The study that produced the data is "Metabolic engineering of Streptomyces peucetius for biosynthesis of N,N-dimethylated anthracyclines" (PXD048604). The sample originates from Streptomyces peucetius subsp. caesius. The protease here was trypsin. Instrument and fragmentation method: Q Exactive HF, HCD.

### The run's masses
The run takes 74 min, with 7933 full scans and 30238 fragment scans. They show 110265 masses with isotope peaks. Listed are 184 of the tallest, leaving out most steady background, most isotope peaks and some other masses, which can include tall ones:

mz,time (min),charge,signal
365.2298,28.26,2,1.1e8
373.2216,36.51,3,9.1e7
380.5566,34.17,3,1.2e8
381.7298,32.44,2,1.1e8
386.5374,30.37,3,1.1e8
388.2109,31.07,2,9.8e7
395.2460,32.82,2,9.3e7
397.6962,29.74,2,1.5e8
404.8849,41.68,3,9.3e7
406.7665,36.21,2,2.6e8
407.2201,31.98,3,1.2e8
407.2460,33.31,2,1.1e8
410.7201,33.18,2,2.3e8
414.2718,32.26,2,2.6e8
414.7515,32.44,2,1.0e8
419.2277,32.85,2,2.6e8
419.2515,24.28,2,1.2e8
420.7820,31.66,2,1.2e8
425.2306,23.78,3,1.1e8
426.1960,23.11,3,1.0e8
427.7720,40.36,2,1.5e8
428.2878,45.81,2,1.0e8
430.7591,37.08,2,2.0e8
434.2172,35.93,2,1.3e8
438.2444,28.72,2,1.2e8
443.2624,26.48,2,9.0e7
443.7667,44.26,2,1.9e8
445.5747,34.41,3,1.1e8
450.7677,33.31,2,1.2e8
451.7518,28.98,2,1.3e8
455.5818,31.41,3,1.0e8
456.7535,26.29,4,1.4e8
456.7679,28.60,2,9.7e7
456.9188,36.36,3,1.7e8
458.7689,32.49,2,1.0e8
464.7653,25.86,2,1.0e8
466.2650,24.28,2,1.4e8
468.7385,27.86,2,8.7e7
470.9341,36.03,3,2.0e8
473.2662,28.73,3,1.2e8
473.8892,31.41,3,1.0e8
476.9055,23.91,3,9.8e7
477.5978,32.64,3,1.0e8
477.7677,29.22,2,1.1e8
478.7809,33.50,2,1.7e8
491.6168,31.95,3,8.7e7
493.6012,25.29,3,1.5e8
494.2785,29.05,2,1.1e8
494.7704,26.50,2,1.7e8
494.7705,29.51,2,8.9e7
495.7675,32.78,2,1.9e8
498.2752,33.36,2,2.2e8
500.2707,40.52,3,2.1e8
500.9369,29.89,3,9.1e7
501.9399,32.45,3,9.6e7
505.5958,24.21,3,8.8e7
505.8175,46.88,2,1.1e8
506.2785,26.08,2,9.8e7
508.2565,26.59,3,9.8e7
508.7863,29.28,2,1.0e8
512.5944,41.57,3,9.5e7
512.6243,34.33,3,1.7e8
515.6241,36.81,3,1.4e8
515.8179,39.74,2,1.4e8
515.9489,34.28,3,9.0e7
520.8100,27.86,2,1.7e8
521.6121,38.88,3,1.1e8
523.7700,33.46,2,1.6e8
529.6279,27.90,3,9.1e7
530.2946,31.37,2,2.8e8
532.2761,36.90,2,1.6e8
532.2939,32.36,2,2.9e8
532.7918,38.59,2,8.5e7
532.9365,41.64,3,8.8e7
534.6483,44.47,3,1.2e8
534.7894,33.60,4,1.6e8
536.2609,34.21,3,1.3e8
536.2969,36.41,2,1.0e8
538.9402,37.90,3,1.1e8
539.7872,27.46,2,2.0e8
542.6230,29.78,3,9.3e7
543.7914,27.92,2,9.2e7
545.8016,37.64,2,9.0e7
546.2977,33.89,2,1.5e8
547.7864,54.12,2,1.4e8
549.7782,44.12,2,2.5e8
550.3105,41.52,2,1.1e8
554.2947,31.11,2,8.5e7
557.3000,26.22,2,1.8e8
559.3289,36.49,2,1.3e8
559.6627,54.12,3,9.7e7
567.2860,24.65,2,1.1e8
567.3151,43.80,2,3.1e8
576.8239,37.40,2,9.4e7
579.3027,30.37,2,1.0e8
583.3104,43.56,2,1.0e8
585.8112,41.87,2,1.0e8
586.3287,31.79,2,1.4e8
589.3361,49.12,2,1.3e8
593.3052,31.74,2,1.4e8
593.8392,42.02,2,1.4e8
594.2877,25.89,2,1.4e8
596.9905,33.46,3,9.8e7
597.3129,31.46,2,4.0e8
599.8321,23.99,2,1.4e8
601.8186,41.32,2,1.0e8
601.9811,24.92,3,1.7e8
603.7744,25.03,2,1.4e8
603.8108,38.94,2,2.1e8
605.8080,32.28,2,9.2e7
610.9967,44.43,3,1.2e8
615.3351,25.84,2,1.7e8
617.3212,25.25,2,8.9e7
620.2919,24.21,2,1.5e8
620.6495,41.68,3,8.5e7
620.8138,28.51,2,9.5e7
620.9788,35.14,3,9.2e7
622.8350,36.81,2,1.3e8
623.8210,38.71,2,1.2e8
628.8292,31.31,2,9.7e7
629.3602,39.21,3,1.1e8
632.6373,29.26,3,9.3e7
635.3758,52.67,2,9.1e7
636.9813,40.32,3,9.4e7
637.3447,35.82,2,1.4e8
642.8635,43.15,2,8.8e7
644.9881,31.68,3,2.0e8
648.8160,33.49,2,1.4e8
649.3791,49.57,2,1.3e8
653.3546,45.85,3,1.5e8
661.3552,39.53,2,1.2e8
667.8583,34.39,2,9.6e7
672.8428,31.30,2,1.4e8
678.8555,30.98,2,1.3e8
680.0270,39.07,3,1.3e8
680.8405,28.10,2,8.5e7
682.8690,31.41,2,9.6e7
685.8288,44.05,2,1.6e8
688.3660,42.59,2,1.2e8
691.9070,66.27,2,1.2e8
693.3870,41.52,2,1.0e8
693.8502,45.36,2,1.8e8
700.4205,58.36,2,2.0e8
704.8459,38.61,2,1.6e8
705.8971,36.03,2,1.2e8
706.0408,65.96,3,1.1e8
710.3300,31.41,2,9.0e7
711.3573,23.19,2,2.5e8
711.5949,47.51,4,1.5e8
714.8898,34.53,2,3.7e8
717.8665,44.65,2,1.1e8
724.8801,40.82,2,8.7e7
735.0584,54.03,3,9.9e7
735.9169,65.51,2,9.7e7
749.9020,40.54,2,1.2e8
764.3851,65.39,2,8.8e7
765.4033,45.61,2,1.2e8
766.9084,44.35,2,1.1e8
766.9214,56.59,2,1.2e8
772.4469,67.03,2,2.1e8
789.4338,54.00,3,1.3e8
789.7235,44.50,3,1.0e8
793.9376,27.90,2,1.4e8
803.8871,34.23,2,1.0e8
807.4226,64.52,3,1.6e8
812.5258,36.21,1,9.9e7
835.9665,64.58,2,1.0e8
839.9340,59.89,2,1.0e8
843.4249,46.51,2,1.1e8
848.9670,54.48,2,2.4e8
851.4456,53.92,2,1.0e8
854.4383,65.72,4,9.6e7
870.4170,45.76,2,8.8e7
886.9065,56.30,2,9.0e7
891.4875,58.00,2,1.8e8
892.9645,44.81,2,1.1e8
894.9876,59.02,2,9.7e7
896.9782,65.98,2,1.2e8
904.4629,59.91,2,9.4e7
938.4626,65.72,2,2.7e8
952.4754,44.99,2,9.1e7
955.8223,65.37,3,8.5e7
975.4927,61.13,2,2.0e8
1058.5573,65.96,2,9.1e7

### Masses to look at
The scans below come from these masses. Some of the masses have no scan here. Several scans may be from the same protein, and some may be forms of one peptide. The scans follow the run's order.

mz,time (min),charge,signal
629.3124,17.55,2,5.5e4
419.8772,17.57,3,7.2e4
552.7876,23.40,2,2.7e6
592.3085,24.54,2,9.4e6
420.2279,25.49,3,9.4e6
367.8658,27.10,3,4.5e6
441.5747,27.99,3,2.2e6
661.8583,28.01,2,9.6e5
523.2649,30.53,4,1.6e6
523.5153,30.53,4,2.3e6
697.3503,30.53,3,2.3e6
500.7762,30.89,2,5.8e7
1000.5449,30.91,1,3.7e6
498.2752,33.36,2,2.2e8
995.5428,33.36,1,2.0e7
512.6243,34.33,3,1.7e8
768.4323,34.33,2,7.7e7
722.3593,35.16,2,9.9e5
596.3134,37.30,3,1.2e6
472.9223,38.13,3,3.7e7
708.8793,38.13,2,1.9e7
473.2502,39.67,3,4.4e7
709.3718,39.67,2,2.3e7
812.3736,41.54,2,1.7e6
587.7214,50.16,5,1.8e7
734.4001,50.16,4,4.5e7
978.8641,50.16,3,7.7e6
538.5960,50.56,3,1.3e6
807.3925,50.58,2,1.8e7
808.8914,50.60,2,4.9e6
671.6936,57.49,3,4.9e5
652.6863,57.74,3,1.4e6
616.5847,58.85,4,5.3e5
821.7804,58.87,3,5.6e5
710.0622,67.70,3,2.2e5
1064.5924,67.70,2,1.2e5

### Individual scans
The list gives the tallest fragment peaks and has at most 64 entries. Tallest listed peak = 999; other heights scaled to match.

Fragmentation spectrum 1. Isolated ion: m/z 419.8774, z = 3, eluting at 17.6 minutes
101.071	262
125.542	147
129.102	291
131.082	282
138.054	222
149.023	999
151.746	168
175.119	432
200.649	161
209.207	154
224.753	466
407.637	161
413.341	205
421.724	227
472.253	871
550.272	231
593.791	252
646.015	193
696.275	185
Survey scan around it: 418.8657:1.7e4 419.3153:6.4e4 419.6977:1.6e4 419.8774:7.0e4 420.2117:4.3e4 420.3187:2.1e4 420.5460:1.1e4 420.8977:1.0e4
Marked peaks: 175.119 = y1; 472.253 = y4; 421.724 = y7^2+; 550.272 = y9^2+; 593.791 = y10^2+; 131.082 = a2; 101.071 = immonium Q
Candidates, best first:
  ASQEVRDPAER (high, 99%)

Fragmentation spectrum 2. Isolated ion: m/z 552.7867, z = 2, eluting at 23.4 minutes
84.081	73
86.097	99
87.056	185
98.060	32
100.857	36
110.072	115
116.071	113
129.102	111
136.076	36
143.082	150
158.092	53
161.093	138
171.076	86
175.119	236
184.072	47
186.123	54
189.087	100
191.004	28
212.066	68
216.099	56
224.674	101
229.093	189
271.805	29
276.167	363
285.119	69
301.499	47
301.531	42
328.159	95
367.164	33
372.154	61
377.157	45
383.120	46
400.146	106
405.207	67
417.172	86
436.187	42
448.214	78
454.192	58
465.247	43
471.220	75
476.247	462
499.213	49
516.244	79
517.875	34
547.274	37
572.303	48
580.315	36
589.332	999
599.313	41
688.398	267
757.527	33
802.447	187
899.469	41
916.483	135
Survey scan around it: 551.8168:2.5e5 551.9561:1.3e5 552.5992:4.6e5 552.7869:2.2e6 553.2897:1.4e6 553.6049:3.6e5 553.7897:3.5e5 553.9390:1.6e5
Marked peaks: 175.119 = y1; 276.167 = y2; 405.207 = y3; 476.247 = y4; 589.332 = y5; 688.398 = y6; 802.447 = y7; 916.483 = y8; 189.087 = b2; 417.172 = b4; 516.244 = b5; 158.092 = y1-17; 572.303 = y5-17; 899.469 = y8-17; 171.076 = b2-18; 285.119 = b3-18; 400.146 = b4-17; 499.213 = b5-17; 161.093 = a2; 216.099 = internal-TN; 229.093 = internal-NN; 86.097 = immonium L/I; 87.056 = immonium N
Candidates, best first:
  STNNVIAETR (high, 99%)

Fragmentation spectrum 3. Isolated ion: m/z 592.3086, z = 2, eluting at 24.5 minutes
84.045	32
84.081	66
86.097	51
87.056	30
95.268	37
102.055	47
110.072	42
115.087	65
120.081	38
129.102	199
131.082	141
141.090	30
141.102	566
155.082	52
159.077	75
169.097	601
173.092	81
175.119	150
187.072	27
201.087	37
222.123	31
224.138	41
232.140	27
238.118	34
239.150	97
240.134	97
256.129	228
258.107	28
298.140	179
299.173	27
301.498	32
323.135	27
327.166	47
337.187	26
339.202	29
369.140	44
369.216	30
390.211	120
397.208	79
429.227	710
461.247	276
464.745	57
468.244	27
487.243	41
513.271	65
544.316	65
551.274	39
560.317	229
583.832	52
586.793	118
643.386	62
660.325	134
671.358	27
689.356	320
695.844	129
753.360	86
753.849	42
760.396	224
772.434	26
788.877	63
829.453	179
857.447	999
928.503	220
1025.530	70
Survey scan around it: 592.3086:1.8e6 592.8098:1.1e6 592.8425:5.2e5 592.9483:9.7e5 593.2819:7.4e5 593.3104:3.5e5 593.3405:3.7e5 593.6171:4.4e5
Marked peaks: 175.119 = y1; 232.140 = y2; 390.211 = y4; 461.247 = y5; 560.317 = y6; 689.356 = y7; 760.396 = y8; 857.447 = y9; 429.227 = y9^2+; 464.745 = y10^2+; 1025.530 = y11; 513.271 = y11^2+; 159.077 = b2; 256.129 = b3; 327.166 = b4; 238.118 = b3-18; 131.082 = a2; 299.173 = a4; 141.102 = internal-AP-28; 169.097 = internal-AP; 173.092 = internal-AE-28; 201.087 = internal-AE; 240.134 = internal-APA; 298.140 = internal-PAE; 337.187 = internal-APAP; 397.208 = internal-PAEV; 468.244 = internal-PAEVA; 84.045 = immonium E-18; 102.055 = immonium E
Candidates, best first:
  SAPAPAEVASAGR (high, 99%)

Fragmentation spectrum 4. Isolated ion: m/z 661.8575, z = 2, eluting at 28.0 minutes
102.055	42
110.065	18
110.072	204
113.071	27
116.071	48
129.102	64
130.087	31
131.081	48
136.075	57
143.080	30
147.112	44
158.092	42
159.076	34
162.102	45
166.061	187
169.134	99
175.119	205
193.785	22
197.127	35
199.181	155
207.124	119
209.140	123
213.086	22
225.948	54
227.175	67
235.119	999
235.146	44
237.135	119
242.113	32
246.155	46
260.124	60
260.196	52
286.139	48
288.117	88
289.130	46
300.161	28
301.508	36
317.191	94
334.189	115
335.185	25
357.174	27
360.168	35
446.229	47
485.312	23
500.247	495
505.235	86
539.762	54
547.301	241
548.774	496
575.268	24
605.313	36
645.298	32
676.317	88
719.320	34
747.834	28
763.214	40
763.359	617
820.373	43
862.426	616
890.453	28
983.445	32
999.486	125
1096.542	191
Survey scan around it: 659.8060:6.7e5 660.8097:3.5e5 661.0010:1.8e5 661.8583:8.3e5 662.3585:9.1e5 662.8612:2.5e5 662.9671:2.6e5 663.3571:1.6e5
Marked peaks: 175.119 = y1; 246.155 = y2; 317.191 = y3; 446.229 = y4; 575.268 = y5; 676.317 = y6; 763.359 = y7; 862.426 = y8; 999.486 = y9; 500.247 = y9^2+; 1096.542 = y10; 548.774 = y10^2+; 605.313 = y11^2+; 227.175 = b2; 158.092 = y1-17; 300.161 = y3-17; 539.762 = y10-18^2+; 199.181 = a2; 143.080 = internal-AA; 207.124 = internal-PH-28; 209.140 = internal-HV-28; 235.119 = internal-PH; 237.135 = internal-HV; 334.189 = internal-PHV; 102.055 = immonium E; 110.072 = immonium H
Candidates, best first:
  ILPHVSTEEAAR (high, 99%)

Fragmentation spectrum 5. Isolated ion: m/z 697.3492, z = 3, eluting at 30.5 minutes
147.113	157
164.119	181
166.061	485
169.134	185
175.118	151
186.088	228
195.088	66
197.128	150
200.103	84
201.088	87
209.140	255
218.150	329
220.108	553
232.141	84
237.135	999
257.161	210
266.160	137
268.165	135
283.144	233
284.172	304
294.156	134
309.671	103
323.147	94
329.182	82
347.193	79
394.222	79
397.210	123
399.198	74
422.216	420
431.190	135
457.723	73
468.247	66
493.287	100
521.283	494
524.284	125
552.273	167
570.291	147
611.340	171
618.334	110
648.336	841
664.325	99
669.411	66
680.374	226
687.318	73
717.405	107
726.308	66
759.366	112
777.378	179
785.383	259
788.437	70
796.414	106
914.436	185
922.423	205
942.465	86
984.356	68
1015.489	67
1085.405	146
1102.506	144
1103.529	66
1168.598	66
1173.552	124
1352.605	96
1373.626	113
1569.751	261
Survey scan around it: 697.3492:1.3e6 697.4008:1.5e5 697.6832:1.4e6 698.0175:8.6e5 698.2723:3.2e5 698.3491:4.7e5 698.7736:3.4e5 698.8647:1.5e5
Marked peaks: 147.113 = y1; 218.150 = y2; 347.193 = y3; 648.336 = y6; 777.378 = y7; 914.436 = y8; 457.723 = y8^2+; 1015.489 = y9; 1102.506 = y10; 1173.552 = y11; 1373.626 = y13; 687.318 = y13^2+; 1569.751 = y15; 785.383 = y15^2+; 664.325 = y20^3+; 237.135 = b2; 294.156 = b3; 422.216 = b5; 521.283 = b6; 618.334 = b7; 309.671 = b7^2+; 717.405 = b8; 788.437 = b9; 329.182 = y3-18; 759.366 = y7-18; 209.140 = a2; 266.160 = a3; 394.222 = a5; 493.287 = a6; 169.134 = internal-VP-28; 186.088 = internal-GGA; 195.088 = internal-HG; 197.128 = internal-VP; 201.088 = internal-AE; 268.165 = internal-AVP; 323.147 = internal-HGGA; 397.210 = internal-PVAE; 431.190 = internal-EPGF; 468.247 = internal-PVAEA
Candidates, best first:
  VHGGAVPVAEASTHEPGFEAK (high, 99%)

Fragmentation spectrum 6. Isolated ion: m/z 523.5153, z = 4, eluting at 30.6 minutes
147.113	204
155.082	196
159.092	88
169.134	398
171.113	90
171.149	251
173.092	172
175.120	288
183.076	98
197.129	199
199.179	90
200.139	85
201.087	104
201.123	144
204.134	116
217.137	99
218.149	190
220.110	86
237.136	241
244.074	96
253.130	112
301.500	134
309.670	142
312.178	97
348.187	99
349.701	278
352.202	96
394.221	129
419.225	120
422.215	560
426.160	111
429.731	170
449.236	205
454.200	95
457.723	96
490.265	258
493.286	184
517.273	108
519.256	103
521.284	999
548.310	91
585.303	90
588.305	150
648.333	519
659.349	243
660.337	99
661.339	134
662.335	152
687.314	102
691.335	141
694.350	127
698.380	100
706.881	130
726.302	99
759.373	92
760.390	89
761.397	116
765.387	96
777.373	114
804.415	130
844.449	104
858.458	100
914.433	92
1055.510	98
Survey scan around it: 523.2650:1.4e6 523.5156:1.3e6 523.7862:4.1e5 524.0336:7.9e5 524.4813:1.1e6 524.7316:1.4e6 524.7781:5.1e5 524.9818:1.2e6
Marked peaks: 147.113 = y1; 218.149 = y2; 648.333 = y6; 777.373 = y7; 914.433 = y8; 457.723 = y8^2+; 687.314 = y13^2+; 237.136 = b2; 422.215 = b5; 521.284 = b6; 309.670 = b7^2+; 200.139 = y2-18; 201.123 = y2-17; 759.373 = y7-18; 394.221 = a5; 493.286 = a6
Candidates, best first:
  VHGGAVPVAEASTHEPGFEAK selected as M+1 (high, 99%)

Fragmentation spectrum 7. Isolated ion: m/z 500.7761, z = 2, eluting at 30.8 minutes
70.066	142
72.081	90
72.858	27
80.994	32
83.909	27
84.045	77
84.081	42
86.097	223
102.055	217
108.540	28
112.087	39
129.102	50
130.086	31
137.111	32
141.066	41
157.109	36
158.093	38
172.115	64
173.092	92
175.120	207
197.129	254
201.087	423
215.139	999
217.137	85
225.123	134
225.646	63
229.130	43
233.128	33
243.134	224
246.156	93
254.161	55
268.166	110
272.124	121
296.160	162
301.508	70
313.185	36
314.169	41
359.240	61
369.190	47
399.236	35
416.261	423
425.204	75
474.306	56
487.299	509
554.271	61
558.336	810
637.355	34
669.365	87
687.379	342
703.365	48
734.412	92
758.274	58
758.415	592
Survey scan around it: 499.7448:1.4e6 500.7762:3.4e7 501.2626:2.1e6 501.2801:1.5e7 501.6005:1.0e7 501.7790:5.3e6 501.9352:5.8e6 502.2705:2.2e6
Marked peaks: 175.120 = y1; 246.156 = y2; 359.240 = y3; 416.261 = y4; 487.299 = y5; 558.336 = y6; 687.379 = y7; 758.415 = y8; 243.134 = b2; 314.169 = b3; 157.109 = y1-18; 158.093 = y1-17; 229.130 = y2-17; 399.236 = y4-17; 669.365 = y7-18; 225.123 = b2-18; 296.160 = b3-18; 425.204 = b4-18; 102.055 = a1; 215.139 = a2; 173.092 = internal-AE-28; 201.087 = internal-AE; 272.124 = internal-AEA; 313.185 = internal-AAGL; 84.045 = immonium E-18; 86.097 = immonium L/I; 112.087 = immonium R-17
Candidates, best first:
  ELAEAAGLAR (high, 99%)
From: SalK (OGH68_14355, A0ABY6I6C0)

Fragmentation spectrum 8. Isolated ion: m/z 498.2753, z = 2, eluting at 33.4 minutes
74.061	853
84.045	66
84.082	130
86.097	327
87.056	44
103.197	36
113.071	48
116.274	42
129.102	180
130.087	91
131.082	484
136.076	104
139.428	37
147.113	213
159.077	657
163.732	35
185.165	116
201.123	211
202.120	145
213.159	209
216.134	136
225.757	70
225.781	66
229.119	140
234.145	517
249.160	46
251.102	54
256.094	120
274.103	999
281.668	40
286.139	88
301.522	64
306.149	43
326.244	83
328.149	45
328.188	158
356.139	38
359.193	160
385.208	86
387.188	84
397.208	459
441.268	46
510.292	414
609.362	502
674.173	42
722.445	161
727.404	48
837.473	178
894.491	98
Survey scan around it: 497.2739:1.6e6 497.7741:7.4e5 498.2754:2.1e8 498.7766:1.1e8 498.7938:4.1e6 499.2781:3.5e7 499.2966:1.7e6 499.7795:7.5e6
Marked peaks: 147.113 = y1; 234.145 = y2; 397.208 = y3; 510.292 = y4; 609.362 = y5; 722.445 = y6; 837.473 = y7; 894.491 = y8; 159.077 = b2; 274.103 = b3; 387.188 = b4; 129.102 = y1-18; 130.087 = y1-17; 216.134 = y2-18; 256.094 = b3-18; 74.061 = a1; 131.082 = a2; 359.193 = a4; 185.165 = internal-IV-28; 201.123 = internal-DI-28; 213.159 = internal-IV; 229.119 = internal-DI; 251.102 = internal-YS; 286.139 = internal-GDI; 326.244 = internal-IVL; 328.188 = internal-DIV; 385.208 = internal-GDIV; 441.268 = internal-DIVL; 84.082 = immonium K-17; 86.097 = immonium L/I; 136.076 = immonium Y
Candidates, best first:
  TGDIVLYSK (high, 99%)
From: Co-chaperonin GroES (groES, A0ABY6IA13)

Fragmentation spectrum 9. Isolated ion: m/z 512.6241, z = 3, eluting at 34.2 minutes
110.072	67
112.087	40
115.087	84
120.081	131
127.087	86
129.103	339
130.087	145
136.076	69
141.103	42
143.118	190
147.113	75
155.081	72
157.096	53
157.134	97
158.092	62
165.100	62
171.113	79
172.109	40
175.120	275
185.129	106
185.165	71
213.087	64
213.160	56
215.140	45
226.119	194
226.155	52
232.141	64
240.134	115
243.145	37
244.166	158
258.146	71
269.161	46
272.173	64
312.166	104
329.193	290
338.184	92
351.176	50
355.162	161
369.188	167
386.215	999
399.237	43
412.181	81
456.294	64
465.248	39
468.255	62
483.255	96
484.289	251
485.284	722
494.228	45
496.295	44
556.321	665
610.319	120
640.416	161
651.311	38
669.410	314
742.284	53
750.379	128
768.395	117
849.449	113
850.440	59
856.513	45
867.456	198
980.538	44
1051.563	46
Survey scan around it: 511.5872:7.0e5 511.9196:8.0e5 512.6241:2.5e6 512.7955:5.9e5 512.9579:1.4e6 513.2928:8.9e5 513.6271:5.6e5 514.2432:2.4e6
Marked peaks: 175.120 = y1; 232.141 = y2; 329.193 = y3; 165.100 = y3^2+; 386.215 = y4; 485.284 = y5; 243.145 = y5^2+; 556.321 = y6; 669.410 = y7; 258.146 = b2; 483.255 = b4; 768.395 = b7; 867.456 = b8; 980.538 = b9; 158.092 = y1-17; 312.166 = y3-17; 369.188 = y4-17; 468.255 = y5-17; 240.134 = b2-18; 465.248 = b4-18; 651.311 = b6-18; 750.379 = b7-18; 849.449 = b8-18; 850.440 = b8-17; 127.087 = internal-GP-28; 129.103 = internal-GV-28; 143.118 = internal-AV-28; 155.081 = internal-GP; 157.096 = internal-GV; 157.134 = internal-LA-28; 171.113 = internal-AV; 185.129 = internal-LA; 185.165 = internal-VL-28; 213.160 = internal-VL; 226.119 = internal-PQ; 226.155 = internal-KP; 355.162 = internal-PQE; 412.181 = internal-PQEG; 610.319 = internal-PQEGVV; 112.087 = immonium R-17
Candidates, best first:
  EKPQEGVVLAVGPGR (high, 99%)
From: Co-chaperonin GroES (groES, A0ABY6IA13)

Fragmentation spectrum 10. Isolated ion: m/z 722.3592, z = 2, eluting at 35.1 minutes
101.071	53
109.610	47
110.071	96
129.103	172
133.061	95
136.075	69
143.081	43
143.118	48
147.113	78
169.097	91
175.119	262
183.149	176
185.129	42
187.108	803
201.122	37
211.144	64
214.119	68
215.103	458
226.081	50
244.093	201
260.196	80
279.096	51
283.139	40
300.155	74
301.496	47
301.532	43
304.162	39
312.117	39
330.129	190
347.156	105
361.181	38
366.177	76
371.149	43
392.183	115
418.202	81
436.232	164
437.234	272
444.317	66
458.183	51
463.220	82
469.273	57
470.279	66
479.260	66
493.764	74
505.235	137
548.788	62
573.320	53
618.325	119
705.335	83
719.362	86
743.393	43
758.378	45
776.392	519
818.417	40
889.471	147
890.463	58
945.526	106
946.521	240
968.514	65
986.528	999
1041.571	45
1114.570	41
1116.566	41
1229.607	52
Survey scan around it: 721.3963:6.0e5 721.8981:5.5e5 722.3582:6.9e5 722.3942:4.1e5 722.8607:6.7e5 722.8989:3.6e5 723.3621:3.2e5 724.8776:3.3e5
Marked peaks: 175.119 = y1; 304.162 = y2; 361.181 = y3; 418.202 = y4; 505.235 = y5; 618.325 = y6; 719.362 = y7; 776.392 = y8; 889.471 = y9; 986.528 = y10; 493.764 = y10^2+; 1114.570 = y11; 1229.607 = y12; 215.103 = b2; 330.129 = b3; 458.183 = b4; 758.378 = y8-18; 436.232 = y9-18^2+; 968.514 = y10-18; 548.788 = y11-18^2+; 312.117 = b3-18; 187.108 = a2; 183.149 = internal-PI-28; 201.122 = internal-LS; 211.144 = internal-PI; 244.093 = internal-DQ; 101.071 = immonium Q
Candidates, best first:
  DVDQPIGTLSGGER (high, 99%)
From: ATP-binding cassette domain-containing protein (OGH68_30690, A0ABY6IEG1)

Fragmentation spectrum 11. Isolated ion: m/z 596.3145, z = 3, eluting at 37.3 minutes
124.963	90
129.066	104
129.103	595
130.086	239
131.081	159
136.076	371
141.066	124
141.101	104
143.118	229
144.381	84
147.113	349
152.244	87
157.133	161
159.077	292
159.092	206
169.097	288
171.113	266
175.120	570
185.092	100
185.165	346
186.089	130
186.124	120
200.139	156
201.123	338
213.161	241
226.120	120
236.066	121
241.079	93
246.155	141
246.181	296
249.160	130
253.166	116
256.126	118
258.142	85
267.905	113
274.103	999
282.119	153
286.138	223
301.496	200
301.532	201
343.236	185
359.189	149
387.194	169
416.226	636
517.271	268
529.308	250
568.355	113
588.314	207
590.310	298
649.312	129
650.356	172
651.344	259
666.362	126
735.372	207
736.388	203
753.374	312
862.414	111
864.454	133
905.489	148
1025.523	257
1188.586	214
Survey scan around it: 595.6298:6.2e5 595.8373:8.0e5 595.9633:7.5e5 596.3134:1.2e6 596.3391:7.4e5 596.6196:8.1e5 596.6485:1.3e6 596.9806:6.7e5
Against scan 8, the neutral mass is about 791.39 Da heavier. Shared peaks include that scan's b2, b3 and y1. Shifted by that mass: scan 8's y2 to 1025.523 (y9 here), y3 to 1188.586 (y10 here).
Marked peaks: 147.113 = y1; 246.181 = y2; 590.310 = y6; 753.374 = y7; 1025.523 = y9; 1188.586 = y10; 651.344 = y11^2+; 159.077 = b2; 274.103 = b3; 129.103 = y1-18; 130.086 = y1-17; 258.142 = y5-18^2+; 735.372 = y7-18; 141.066 = b2-18; 131.081 = a2; 286.138 = internal-GDI; 136.076 = immonium Y
Candidates, best first:
  TGDIVLYSK[Carbamidomethyl]YGGTEVK (medium, 75%)
  something else (very low, 25%)
From: Co-chaperonin GroES (groES, A0ABY6IA13), if the peptide is right

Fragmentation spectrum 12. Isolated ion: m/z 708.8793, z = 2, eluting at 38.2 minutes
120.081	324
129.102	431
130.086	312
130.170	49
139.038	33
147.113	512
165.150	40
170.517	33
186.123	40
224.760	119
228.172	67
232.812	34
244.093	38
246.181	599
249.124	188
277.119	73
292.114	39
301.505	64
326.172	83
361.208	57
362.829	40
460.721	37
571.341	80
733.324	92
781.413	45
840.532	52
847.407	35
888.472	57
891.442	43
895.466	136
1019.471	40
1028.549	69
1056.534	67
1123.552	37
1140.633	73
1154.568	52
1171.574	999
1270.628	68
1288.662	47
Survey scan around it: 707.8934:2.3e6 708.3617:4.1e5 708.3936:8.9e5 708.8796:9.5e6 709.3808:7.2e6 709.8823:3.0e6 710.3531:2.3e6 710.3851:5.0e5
Marked peaks: 147.113 = y1; 246.181 = y2; 361.208 = y3; 571.341 = y5; 840.532 = y7; 1140.633 = y10; 277.119 = b2; 733.324 = b6; 1056.534 = b9; 1171.574 = b10; 1270.628 = b11; 129.102 = y1-18; 130.086 = y1-17; 228.172 = y2-18; 249.124 = a2; 1028.549 = a9; 244.093 = internal-EN; 326.172 = internal-PLD; 120.081 = immonium F
Candidates, best first:
  FENGERLPLDVK (high, 99%)
From: Co-chaperonin GroES (groES, A0ABY6IA13)

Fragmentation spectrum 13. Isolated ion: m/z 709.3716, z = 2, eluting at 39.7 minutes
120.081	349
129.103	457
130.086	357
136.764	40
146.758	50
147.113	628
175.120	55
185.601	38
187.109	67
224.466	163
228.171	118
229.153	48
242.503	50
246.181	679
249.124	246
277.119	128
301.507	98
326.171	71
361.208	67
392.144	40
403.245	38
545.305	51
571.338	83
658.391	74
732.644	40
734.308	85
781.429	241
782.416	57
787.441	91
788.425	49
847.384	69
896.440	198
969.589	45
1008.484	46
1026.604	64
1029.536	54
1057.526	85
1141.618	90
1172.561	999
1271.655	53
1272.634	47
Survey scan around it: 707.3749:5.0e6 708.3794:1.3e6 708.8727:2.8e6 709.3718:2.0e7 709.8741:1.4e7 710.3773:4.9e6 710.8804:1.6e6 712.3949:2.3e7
Against scan 12, the neutral mass is about 0.98 Da heavier. The peaks in common include that scan's b2, y1, y2, y3 and y5. Moved by the same mass: that scan's b6 to 734.308, b9 to 1057.526, b10 to 1172.561, y10 to 1141.618.
Marked peaks: 147.113 = y1; 246.181 = y2; 361.208 = y3; 571.338 = y5; 969.589 = y8; 1026.604 = y9; 1141.618 = y10; 277.119 = b2; 392.144 = b3; 734.308 = b6; 847.384 = b7; 1057.526 = b9; 1172.561 = b10; 129.103 = y1-18; 130.086 = y1-17; 228.171 = y2-18; 229.153 = y2-17; 249.124 = a2; 1029.536 = a9; 326.171 = internal-PLD; 120.081 = immonium F
Candidates, best first:
  FEN[Deamidated]GERLPLDVK (high, 99%)
From: Co-chaperonin GroES (groES, A0ABY6IA13)

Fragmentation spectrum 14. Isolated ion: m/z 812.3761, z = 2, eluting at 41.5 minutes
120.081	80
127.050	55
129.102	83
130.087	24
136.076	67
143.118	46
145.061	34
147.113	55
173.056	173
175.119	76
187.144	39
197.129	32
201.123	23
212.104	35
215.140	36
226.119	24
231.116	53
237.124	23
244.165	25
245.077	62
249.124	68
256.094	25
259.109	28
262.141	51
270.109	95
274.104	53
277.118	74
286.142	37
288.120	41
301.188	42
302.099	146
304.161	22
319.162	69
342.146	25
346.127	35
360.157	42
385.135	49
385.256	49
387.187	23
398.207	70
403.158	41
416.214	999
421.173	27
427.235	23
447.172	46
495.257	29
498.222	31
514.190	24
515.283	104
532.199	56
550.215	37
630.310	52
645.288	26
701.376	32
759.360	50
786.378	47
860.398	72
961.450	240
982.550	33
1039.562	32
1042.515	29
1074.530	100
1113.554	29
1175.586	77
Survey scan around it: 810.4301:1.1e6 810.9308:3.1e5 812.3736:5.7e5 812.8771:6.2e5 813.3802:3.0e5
Marked peaks: 147.113 = y1; 262.141 = y2; 319.162 = y3; 416.214 = y4; 515.283 = y5; 630.310 = y6; 759.360 = y7; 860.398 = y8; 961.450 = y9; 1074.530 = y10; 1175.586 = y11; 173.056 = b2; 302.099 = b3; 550.215 = b5; 129.102 = y1-18; 130.087 = y1-17; 398.207 = y4-18; 532.199 = b5-18; 645.288 = b6-18; 145.061 = a2; 274.104 = a3; 187.144 = internal-TI-28; 197.129 = internal-VP; 215.140 = internal-TI; 245.077 = internal-DE; 249.124 = internal-FT; 259.109 = internal-EF-18; 270.109 = internal-PGD; 277.118 = internal-EF; 346.127 = internal-TED; 447.172 = internal-TTED; 120.081 = immonium F
Candidates, best first:
  GDEFTITTEDVPGDK (high, 99%)

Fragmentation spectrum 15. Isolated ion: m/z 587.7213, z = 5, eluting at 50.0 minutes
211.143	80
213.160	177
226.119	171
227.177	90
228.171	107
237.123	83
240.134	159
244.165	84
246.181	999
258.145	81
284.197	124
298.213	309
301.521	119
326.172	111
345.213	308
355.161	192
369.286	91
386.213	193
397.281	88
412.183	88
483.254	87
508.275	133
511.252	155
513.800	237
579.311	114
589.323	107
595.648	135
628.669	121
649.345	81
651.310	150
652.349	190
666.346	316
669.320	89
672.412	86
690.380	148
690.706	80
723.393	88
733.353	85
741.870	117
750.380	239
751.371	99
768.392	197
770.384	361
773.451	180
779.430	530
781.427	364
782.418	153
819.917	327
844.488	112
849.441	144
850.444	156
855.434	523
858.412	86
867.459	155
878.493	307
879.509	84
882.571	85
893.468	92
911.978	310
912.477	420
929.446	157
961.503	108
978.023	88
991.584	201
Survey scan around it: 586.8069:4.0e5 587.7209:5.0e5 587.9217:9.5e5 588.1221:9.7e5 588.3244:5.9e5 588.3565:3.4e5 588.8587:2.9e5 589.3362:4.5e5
Marked peaks: 246.181 = y2; 513.800 = y9^2+; 595.648 = y16^3+; 628.669 = y17^3+; 978.023 = y18^2+; 652.349 = y18^3+; 258.145 = b2; 483.254 = b4; 669.320 = b6; 768.392 = b7; 867.459 = b8; 228.171 = y2-18; 240.134 = b2-18; 651.310 = b6-18; 750.380 = b7-18; 751.371 = b7-17; 849.441 = b8-18; 284.197 = internal-VLA; 326.172 = internal-PLD; 355.161 = internal-PQE; 412.183 = internal-PQEG; 511.252 = internal-PQEGV; 850.444 = b8-18 M+1
Candidates, best first:
  EKPQEGVVLAVGPGRFEN[Deamidated]GERLPLDVK (low, 40%)
  something else (low, 60%)
From: Co-chaperonin GroES (groES, A0ABY6IA13), if the peptide is right

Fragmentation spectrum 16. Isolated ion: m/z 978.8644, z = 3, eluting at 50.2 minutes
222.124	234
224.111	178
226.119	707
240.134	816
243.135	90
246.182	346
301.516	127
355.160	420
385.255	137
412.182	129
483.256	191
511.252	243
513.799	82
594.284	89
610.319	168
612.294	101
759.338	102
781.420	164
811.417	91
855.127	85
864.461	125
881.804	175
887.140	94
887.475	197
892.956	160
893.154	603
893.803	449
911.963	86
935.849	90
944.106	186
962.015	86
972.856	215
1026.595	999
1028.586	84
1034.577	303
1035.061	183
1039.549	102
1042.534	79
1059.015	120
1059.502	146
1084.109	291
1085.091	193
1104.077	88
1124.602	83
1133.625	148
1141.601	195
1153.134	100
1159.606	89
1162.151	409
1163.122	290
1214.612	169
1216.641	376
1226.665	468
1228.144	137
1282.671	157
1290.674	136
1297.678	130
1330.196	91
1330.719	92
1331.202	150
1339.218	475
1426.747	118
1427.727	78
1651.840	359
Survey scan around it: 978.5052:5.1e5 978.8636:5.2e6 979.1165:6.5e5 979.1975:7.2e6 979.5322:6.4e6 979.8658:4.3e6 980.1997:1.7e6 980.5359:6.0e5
Relative to scan 13, the neutral mass is about 1516.84 Da heavier. Recurring here: scan 13's y2, y9 and y10.
Marked peaks: 246.182 = y2; 1026.595 = y9; 513.799 = y9^2+; 1141.601 = y10; 864.461 = y15^2+; 892.956 = y16^2+; 1034.577 = y19^2+; 1084.109 = y20^2+; 1133.625 = y21^2+; 1162.151 = y22^2+; 1226.665 = y23^2+; 1290.674 = y24^2+; 1339.218 = y25^2+; 893.154 = y25^3+; 935.849 = y26^3+; 483.256 = b4; 612.294 = b5; 1124.602 = y10-17; 1153.134 = y22-18^2+; 1330.196 = y25-18^2+; 1330.719 = y25-17^2+; 240.134 = b2-18; 594.284 = b5-18; 972.856 = precursor-18^3+; 226.119 = internal-PQ; 355.160 = internal-PQE; 412.182 = internal-PQEG; 511.252 = internal-PQEGV; 610.319 = internal-PQEGVV
Candidates, best first:
  EKPQEGVVLAVGPGRFEN[Deamidated]GERLPLDVK (fairly high, 90%)
From: Co-chaperonin GroES (groES, A0ABY6IA13)

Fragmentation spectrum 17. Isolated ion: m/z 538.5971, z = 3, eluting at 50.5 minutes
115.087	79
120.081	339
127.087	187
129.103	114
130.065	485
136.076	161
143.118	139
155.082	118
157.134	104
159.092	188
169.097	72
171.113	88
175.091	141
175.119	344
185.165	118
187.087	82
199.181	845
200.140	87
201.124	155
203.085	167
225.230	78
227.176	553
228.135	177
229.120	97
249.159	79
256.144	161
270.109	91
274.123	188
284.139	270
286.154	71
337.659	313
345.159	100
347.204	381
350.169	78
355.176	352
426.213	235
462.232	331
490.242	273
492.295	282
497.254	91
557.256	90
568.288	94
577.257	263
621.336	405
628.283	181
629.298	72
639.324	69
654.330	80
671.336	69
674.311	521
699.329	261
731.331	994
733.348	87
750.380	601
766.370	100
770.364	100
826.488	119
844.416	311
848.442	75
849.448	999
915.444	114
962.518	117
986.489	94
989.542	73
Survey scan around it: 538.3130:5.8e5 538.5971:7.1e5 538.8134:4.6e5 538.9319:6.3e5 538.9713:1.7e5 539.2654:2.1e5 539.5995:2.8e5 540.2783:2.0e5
Marked peaks: 175.119 = y1; 347.204 = y3; 462.232 = y4; 577.257 = y5; 674.311 = y6; 337.659 = y6^2+; 731.331 = y7; 844.416 = y8; 915.444 = y9; 986.489 = y10; 203.085 = b2; 274.123 = b3; 345.159 = b4; 699.329 = b7; 770.364 = b8; 175.091 = a2; 671.336 = a7; 270.109 = internal-GPD; 355.176 = internal-APW; 426.213 = internal-AAPW; 159.092 = immonium W
Candidates, best first:
  MAAAPWAALGPDDTAR (high, 99%)
From: SalK (OGH68_14355, A0ABY6I6C0)

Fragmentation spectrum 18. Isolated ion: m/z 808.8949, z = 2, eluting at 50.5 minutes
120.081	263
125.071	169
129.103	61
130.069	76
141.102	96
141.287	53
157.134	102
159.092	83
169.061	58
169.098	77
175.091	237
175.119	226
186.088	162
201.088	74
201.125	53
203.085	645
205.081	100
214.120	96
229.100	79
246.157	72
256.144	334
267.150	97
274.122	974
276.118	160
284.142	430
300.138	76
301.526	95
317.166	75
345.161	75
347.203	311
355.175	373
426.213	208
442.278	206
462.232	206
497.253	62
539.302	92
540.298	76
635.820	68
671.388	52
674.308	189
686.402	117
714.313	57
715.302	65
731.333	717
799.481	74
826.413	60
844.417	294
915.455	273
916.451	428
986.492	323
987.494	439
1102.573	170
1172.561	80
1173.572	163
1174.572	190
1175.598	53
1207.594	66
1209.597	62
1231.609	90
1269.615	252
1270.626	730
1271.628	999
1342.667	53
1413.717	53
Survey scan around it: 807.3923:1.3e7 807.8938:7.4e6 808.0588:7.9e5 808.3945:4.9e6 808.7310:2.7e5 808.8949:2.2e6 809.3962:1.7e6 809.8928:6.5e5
Marked peaks: 175.119 = y1; 246.157 = y2; 347.203 = y3; 462.232 = y4; 674.308 = y6; 731.333 = y7; 844.417 = y8; 915.455 = y9; 986.492 = y10; 1172.561 = y11; 1269.615 = y12; 203.085 = b2; 274.122 = b3; 345.161 = b4; 714.313 = y7-17; 826.413 = y8-18; 175.091 = a2; 317.166 = a4; 214.120 = internal-AAA; 355.175 = internal-APW; 426.213 = internal-AAPW; 539.302 = internal-PWAAL; 159.092 = immonium W; 916.451 = y9 M+1; 987.494 = y10 M+1; 1173.572 = y11 M+1; 1174.572 = y11 M+2; 1270.626 = y12 M+1; 1271.628 = y12 M+2
Candidates, best first:
  MAAAPWAALGPDDTAR selected as M+3 (high, 99%)
From: SalK (OGH68_14355, A0ABY6I6C0)

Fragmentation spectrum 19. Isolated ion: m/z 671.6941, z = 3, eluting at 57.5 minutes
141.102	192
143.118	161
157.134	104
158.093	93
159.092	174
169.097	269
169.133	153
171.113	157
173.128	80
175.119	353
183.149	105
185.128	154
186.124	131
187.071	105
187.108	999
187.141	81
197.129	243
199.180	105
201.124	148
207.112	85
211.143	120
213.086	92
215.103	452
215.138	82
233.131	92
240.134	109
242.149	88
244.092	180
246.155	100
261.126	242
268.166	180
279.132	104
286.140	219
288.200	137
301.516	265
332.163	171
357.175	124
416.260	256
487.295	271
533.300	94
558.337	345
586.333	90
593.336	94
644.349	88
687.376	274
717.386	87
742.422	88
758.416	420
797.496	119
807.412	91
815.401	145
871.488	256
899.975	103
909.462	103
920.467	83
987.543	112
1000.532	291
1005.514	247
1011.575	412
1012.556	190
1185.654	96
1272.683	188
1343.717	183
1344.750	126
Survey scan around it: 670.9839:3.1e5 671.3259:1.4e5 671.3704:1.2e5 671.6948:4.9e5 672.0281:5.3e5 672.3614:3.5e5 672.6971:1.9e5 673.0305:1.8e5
Relative to scan 7, the neutral mass is about 1012.52 Da heavier. Recurring here: that scan's y1, y2, y4, y5, y6, y7 and y8.
Marked peaks: 175.119 = y1; 246.155 = y2; 416.260 = y4; 487.295 = y5; 558.337 = y6; 687.376 = y7; 758.416 = y8; 871.488 = y9; 1000.532 = y10; 1185.654 = y11; 593.336 = y11^2+; 1272.683 = y12; 1343.717 = y13; 899.975 = y18^2+; 215.103 = b2; 158.093 = y1-17; 187.108 = a2; 143.118 = internal-LG-28; 157.134 = internal-LA-28; 171.113 = internal-LG; 185.128 = internal-LA; 187.071 = internal-DA; 242.149 = internal-AVA; 244.092 = internal-GDA; 286.140 = internal-LGD; 357.175 = internal-LGDA
Candidates, best first:
  DVLGDAVASK[Carbamidomethyl]ELAEAAGLAR (fairly high, 90%)
From: SalK (OGH68_14355, A0ABY6I6C0)

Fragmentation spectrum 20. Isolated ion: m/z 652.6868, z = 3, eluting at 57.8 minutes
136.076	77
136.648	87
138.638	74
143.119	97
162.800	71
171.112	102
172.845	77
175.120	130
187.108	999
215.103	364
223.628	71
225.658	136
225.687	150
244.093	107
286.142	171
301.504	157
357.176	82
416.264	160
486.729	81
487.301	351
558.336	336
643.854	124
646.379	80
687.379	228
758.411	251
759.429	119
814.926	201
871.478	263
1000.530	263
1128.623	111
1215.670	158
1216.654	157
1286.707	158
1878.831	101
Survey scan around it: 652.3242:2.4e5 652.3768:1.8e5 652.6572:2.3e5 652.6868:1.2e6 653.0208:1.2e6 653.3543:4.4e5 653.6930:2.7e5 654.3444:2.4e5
Relative to scan 19, this peptide measures about 57.02 Da lighter. Recurring here: that scan's b2, y1, y4, y5, y6, y7, y8 and y10. Moved by the same mass, divided by the ion's charge: that scan's y11 to 1128.623, y12 to 1215.670, y13 to 1286.707, y18^2+ to 871.478.
Marked peaks: 175.120 = y1; 416.264 = y4; 487.301 = y5; 558.336 = y6; 687.379 = y7; 758.411 = y8; 1000.530 = y10; 1128.623 = y11; 1215.670 = y12; 1286.707 = y13; 643.854 = y13^2+; 814.926 = y17^2+; 871.478 = y18^2+; 215.103 = b2; 187.108 = a2; 143.119 = internal-LG-28; 171.112 = internal-LG; 244.093 = internal-GDA; 286.142 = internal-LGD; 357.176 = internal-LGDA
Candidates, best first:
  DVLGDAVASKELAEAAGLAR (high, 99%)
From: SalK (OGH68_14355, A0ABY6I6C0)

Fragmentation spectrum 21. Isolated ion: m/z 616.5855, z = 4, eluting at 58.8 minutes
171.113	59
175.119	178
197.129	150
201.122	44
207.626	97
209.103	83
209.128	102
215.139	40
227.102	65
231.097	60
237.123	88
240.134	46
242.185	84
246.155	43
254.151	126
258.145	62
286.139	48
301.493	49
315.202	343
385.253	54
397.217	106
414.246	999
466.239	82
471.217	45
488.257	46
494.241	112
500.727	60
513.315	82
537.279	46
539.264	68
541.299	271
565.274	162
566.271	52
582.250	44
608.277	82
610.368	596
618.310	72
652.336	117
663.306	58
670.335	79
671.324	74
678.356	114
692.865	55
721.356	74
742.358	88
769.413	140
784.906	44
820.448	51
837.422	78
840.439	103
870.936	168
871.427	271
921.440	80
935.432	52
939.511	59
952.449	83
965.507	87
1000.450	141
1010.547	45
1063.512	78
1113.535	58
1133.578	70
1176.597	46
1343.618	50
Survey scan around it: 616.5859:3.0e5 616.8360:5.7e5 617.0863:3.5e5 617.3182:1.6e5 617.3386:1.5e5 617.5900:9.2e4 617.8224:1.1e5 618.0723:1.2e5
Marked peaks: 175.119 = y1; 246.155 = y2; 414.246 = y4; 207.626 = y4^2+; 513.315 = y5; 610.368 = y6; 286.139 = b3; 494.241 = b5; 565.274 = b6; 678.356 = b7; 921.440 = b10; 1133.578 = b12; 784.906 = b16^2+; 870.936 = b18^2+; 397.217 = y4-17; 820.448 = y16-18^2+; 258.145 = a3; 466.239 = a5; 537.279 = a6; 171.113 = internal-VA; 197.129 = internal-PV; 209.103 = internal-AH; 240.134 = internal-PAA
Candidates, best first:
  ADVAHAIGADVLHLGQGDLPVPAAR (high, 99%)

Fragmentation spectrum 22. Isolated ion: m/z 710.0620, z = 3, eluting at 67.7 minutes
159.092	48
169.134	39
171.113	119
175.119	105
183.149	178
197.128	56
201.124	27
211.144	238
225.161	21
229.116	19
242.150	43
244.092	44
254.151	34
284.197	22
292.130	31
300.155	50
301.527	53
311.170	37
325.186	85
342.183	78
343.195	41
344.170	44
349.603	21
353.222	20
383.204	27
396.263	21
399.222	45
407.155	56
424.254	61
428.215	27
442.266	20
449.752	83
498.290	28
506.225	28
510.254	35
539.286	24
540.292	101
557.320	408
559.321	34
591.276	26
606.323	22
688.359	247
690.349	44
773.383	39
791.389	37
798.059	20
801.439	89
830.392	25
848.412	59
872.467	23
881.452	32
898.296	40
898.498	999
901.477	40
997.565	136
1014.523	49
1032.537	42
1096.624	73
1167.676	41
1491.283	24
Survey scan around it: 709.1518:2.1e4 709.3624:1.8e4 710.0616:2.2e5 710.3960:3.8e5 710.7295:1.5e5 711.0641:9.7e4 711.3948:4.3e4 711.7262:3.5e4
Marked peaks: 175.119 = y1; 557.320 = y4; 688.359 = y5; 801.439 = y6; 898.498 = y7; 449.752 = y7^2+; 997.565 = y8; 1096.624 = y9; 1167.676 = y10; 171.113 = b2; 242.150 = b3; 343.195 = b4; 442.266 = b5; 848.412 = b8; 1032.537 = b10; 344.170 = y2-17; 540.292 = y4-17; 325.186 = b4-18; 424.254 = b5-18; 1014.523 = b10-18; 169.134 = internal-VP-28; 183.149 = internal-PL-28; 197.128 = internal-VP; 201.124 = internal-TV; 211.144 = internal-PL; 244.092 = internal-QD; 284.197 = internal-LAV; 292.130 = internal-YQ; 300.155 = internal-DLA; 342.183 = internal-PLM; 399.222 = internal-DLAV; 407.155 = internal-YQD; 428.215 = internal-QDLA; 506.225 = internal-VYQD; 159.092 = immonium W
Candidates, best first:
  GIATVYQDLAVVPLMPVWR (high, 99%)
From: ATP-binding cassette domain-containing protein (OGH68_30690, A0ABY6IEG1)

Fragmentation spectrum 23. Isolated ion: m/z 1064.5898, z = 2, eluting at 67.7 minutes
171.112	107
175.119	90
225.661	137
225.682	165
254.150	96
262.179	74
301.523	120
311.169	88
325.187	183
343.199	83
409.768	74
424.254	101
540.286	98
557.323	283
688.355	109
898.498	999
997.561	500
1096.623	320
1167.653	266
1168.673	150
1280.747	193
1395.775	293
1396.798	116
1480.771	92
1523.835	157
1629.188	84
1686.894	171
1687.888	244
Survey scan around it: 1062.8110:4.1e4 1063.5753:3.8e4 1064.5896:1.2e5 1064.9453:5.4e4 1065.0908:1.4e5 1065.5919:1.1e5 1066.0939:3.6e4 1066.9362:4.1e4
Same neutral mass as scan 22, at another charge and at about the same time. Shared peaks include scan 22's b4, y1, y4, y5, y7, y8, y9 and y10.
Marked peaks: 175.119 = y1; 557.323 = y4; 688.355 = y5; 898.498 = y7; 997.561 = y8; 1096.623 = y9; 1167.653 = y10; 1280.747 = y11; 1395.775 = y12; 1523.835 = y13; 1686.894 = y14; 171.112 = b2; 343.199 = b4; 540.286 = y4-17; 325.187 = b4-18; 424.254 = b5-18; 1687.888 = y14 M+1
Candidates, best first:
  GIATVYQDLAVVPLMPVWR (high, 99%)
From: ATP-binding cassette domain-containing protein (OGH68_30690, A0ABY6IEG1)

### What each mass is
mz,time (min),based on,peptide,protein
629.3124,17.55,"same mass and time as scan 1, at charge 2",ASQEVRDPAER,-
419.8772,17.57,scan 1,ASQEVRDPAER,-
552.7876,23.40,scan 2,STNNVIAETR,-
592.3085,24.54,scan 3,SAPAPAEVASAGR,-
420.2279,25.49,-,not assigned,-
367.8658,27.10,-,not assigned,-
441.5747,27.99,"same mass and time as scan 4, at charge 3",ILPHVSTEEAAR,-
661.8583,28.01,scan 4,ILPHVSTEEAAR,-
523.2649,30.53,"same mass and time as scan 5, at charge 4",VHGGAVPVAEASTHEPGFEAK,-
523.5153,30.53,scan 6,VHGGAVPVAEASTHEPGFEAK selected as M+1,-
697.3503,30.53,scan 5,VHGGAVPVAEASTHEPGFEAK,-
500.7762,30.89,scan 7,ELAEAAGLAR,SalK (A0ABY6I6C0)
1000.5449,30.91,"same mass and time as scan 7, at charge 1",ELAEAAGLAR,SalK (A0ABY6I6C0)
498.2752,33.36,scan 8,TGDIVLYSK,groES
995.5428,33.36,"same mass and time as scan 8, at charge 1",TGDIVLYSK,groES
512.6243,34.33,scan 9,EKPQEGVVLAVGPGR,groES
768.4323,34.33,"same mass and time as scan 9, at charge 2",EKPQEGVVLAVGPGR,groES
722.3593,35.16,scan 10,DVDQPIGTLSGGER,ATP-binding cassette domain-containing protein (A0ABY6IEG1)
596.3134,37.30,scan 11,TGDIVLYSK[Carbamidomethyl]YGGTEVK (uncertain),"groES, if the peptide is right"
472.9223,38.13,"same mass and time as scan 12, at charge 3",FENGERLPLDVK,groES
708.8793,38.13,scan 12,FENGERLPLDVK,groES
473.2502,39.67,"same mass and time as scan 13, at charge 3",FEN[Deamidated]GERLPLDVK,groES
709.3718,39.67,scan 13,FEN[Deamidated]GERLPLDVK,groES
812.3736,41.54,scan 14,GDEFTITTEDVPGDK,-
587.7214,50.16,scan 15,EKPQEGVVLAVGPGRFEN[Deamidated]GERLPLDVK (only a guess),"groES, if the peptide is right"
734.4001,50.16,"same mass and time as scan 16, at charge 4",EKPQEGVVLAVGPGRFEN[Deamidated]GERLPLDVK,groES
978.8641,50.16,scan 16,EKPQEGVVLAVGPGRFEN[Deamidated]GERLPLDVK,groES
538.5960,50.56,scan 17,MAAAPWAALGPDDTAR,SalK (A0ABY6I6C0)
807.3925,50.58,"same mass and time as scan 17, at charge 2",MAAAPWAALGPDDTAR,SalK (A0ABY6I6C0)
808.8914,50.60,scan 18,MAAAPWAALGPDDTAR selected as M+3,SalK (A0ABY6I6C0)
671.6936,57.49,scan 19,DVLGDAVASK[Carbamidomethyl]ELAEAAGLAR,SalK (A0ABY6I6C0)
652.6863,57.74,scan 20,DVLGDAVASKELAEAAGLAR,SalK (A0ABY6I6C0)
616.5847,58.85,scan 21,ADVAHAIGADVLHLGQGDLPVPAAR,-
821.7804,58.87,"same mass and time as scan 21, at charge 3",ADVAHAIGADVLHLGQGDLPVPAAR,-
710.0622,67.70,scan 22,GIATVYQDLAVVPLMPVWR,ATP-binding cassette domain-containing protein (A0ABY6IEG1)
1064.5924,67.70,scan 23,GIATVYQDLAVVPLMPVWR,ATP-binding cassette domain-containing protein (A0ABY6IEG1)

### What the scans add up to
- Scans 7, 17, 18, 19 and 20: 3 peptides of SalK (OGH68_14355, A0ABY6I6C0). These scans cover residues 113-132 and 253-268 of its 297 residues.
- Scans 8, 9, 12, 13 and 16: 4 peptides of Co-chaperonin GroES (groES, A0ABY6IA13). These scans cover residues 40-75 of its 102 residues. Scans 11 and 15 may belong here too.
- Scans 10, 22 and 23: 2 peptides of ATP-binding cassette domain-containing protein (OGH68_30690, A0ABY6IEG1). These scans cover residues 80-98 and 138-151 of its 275 residues.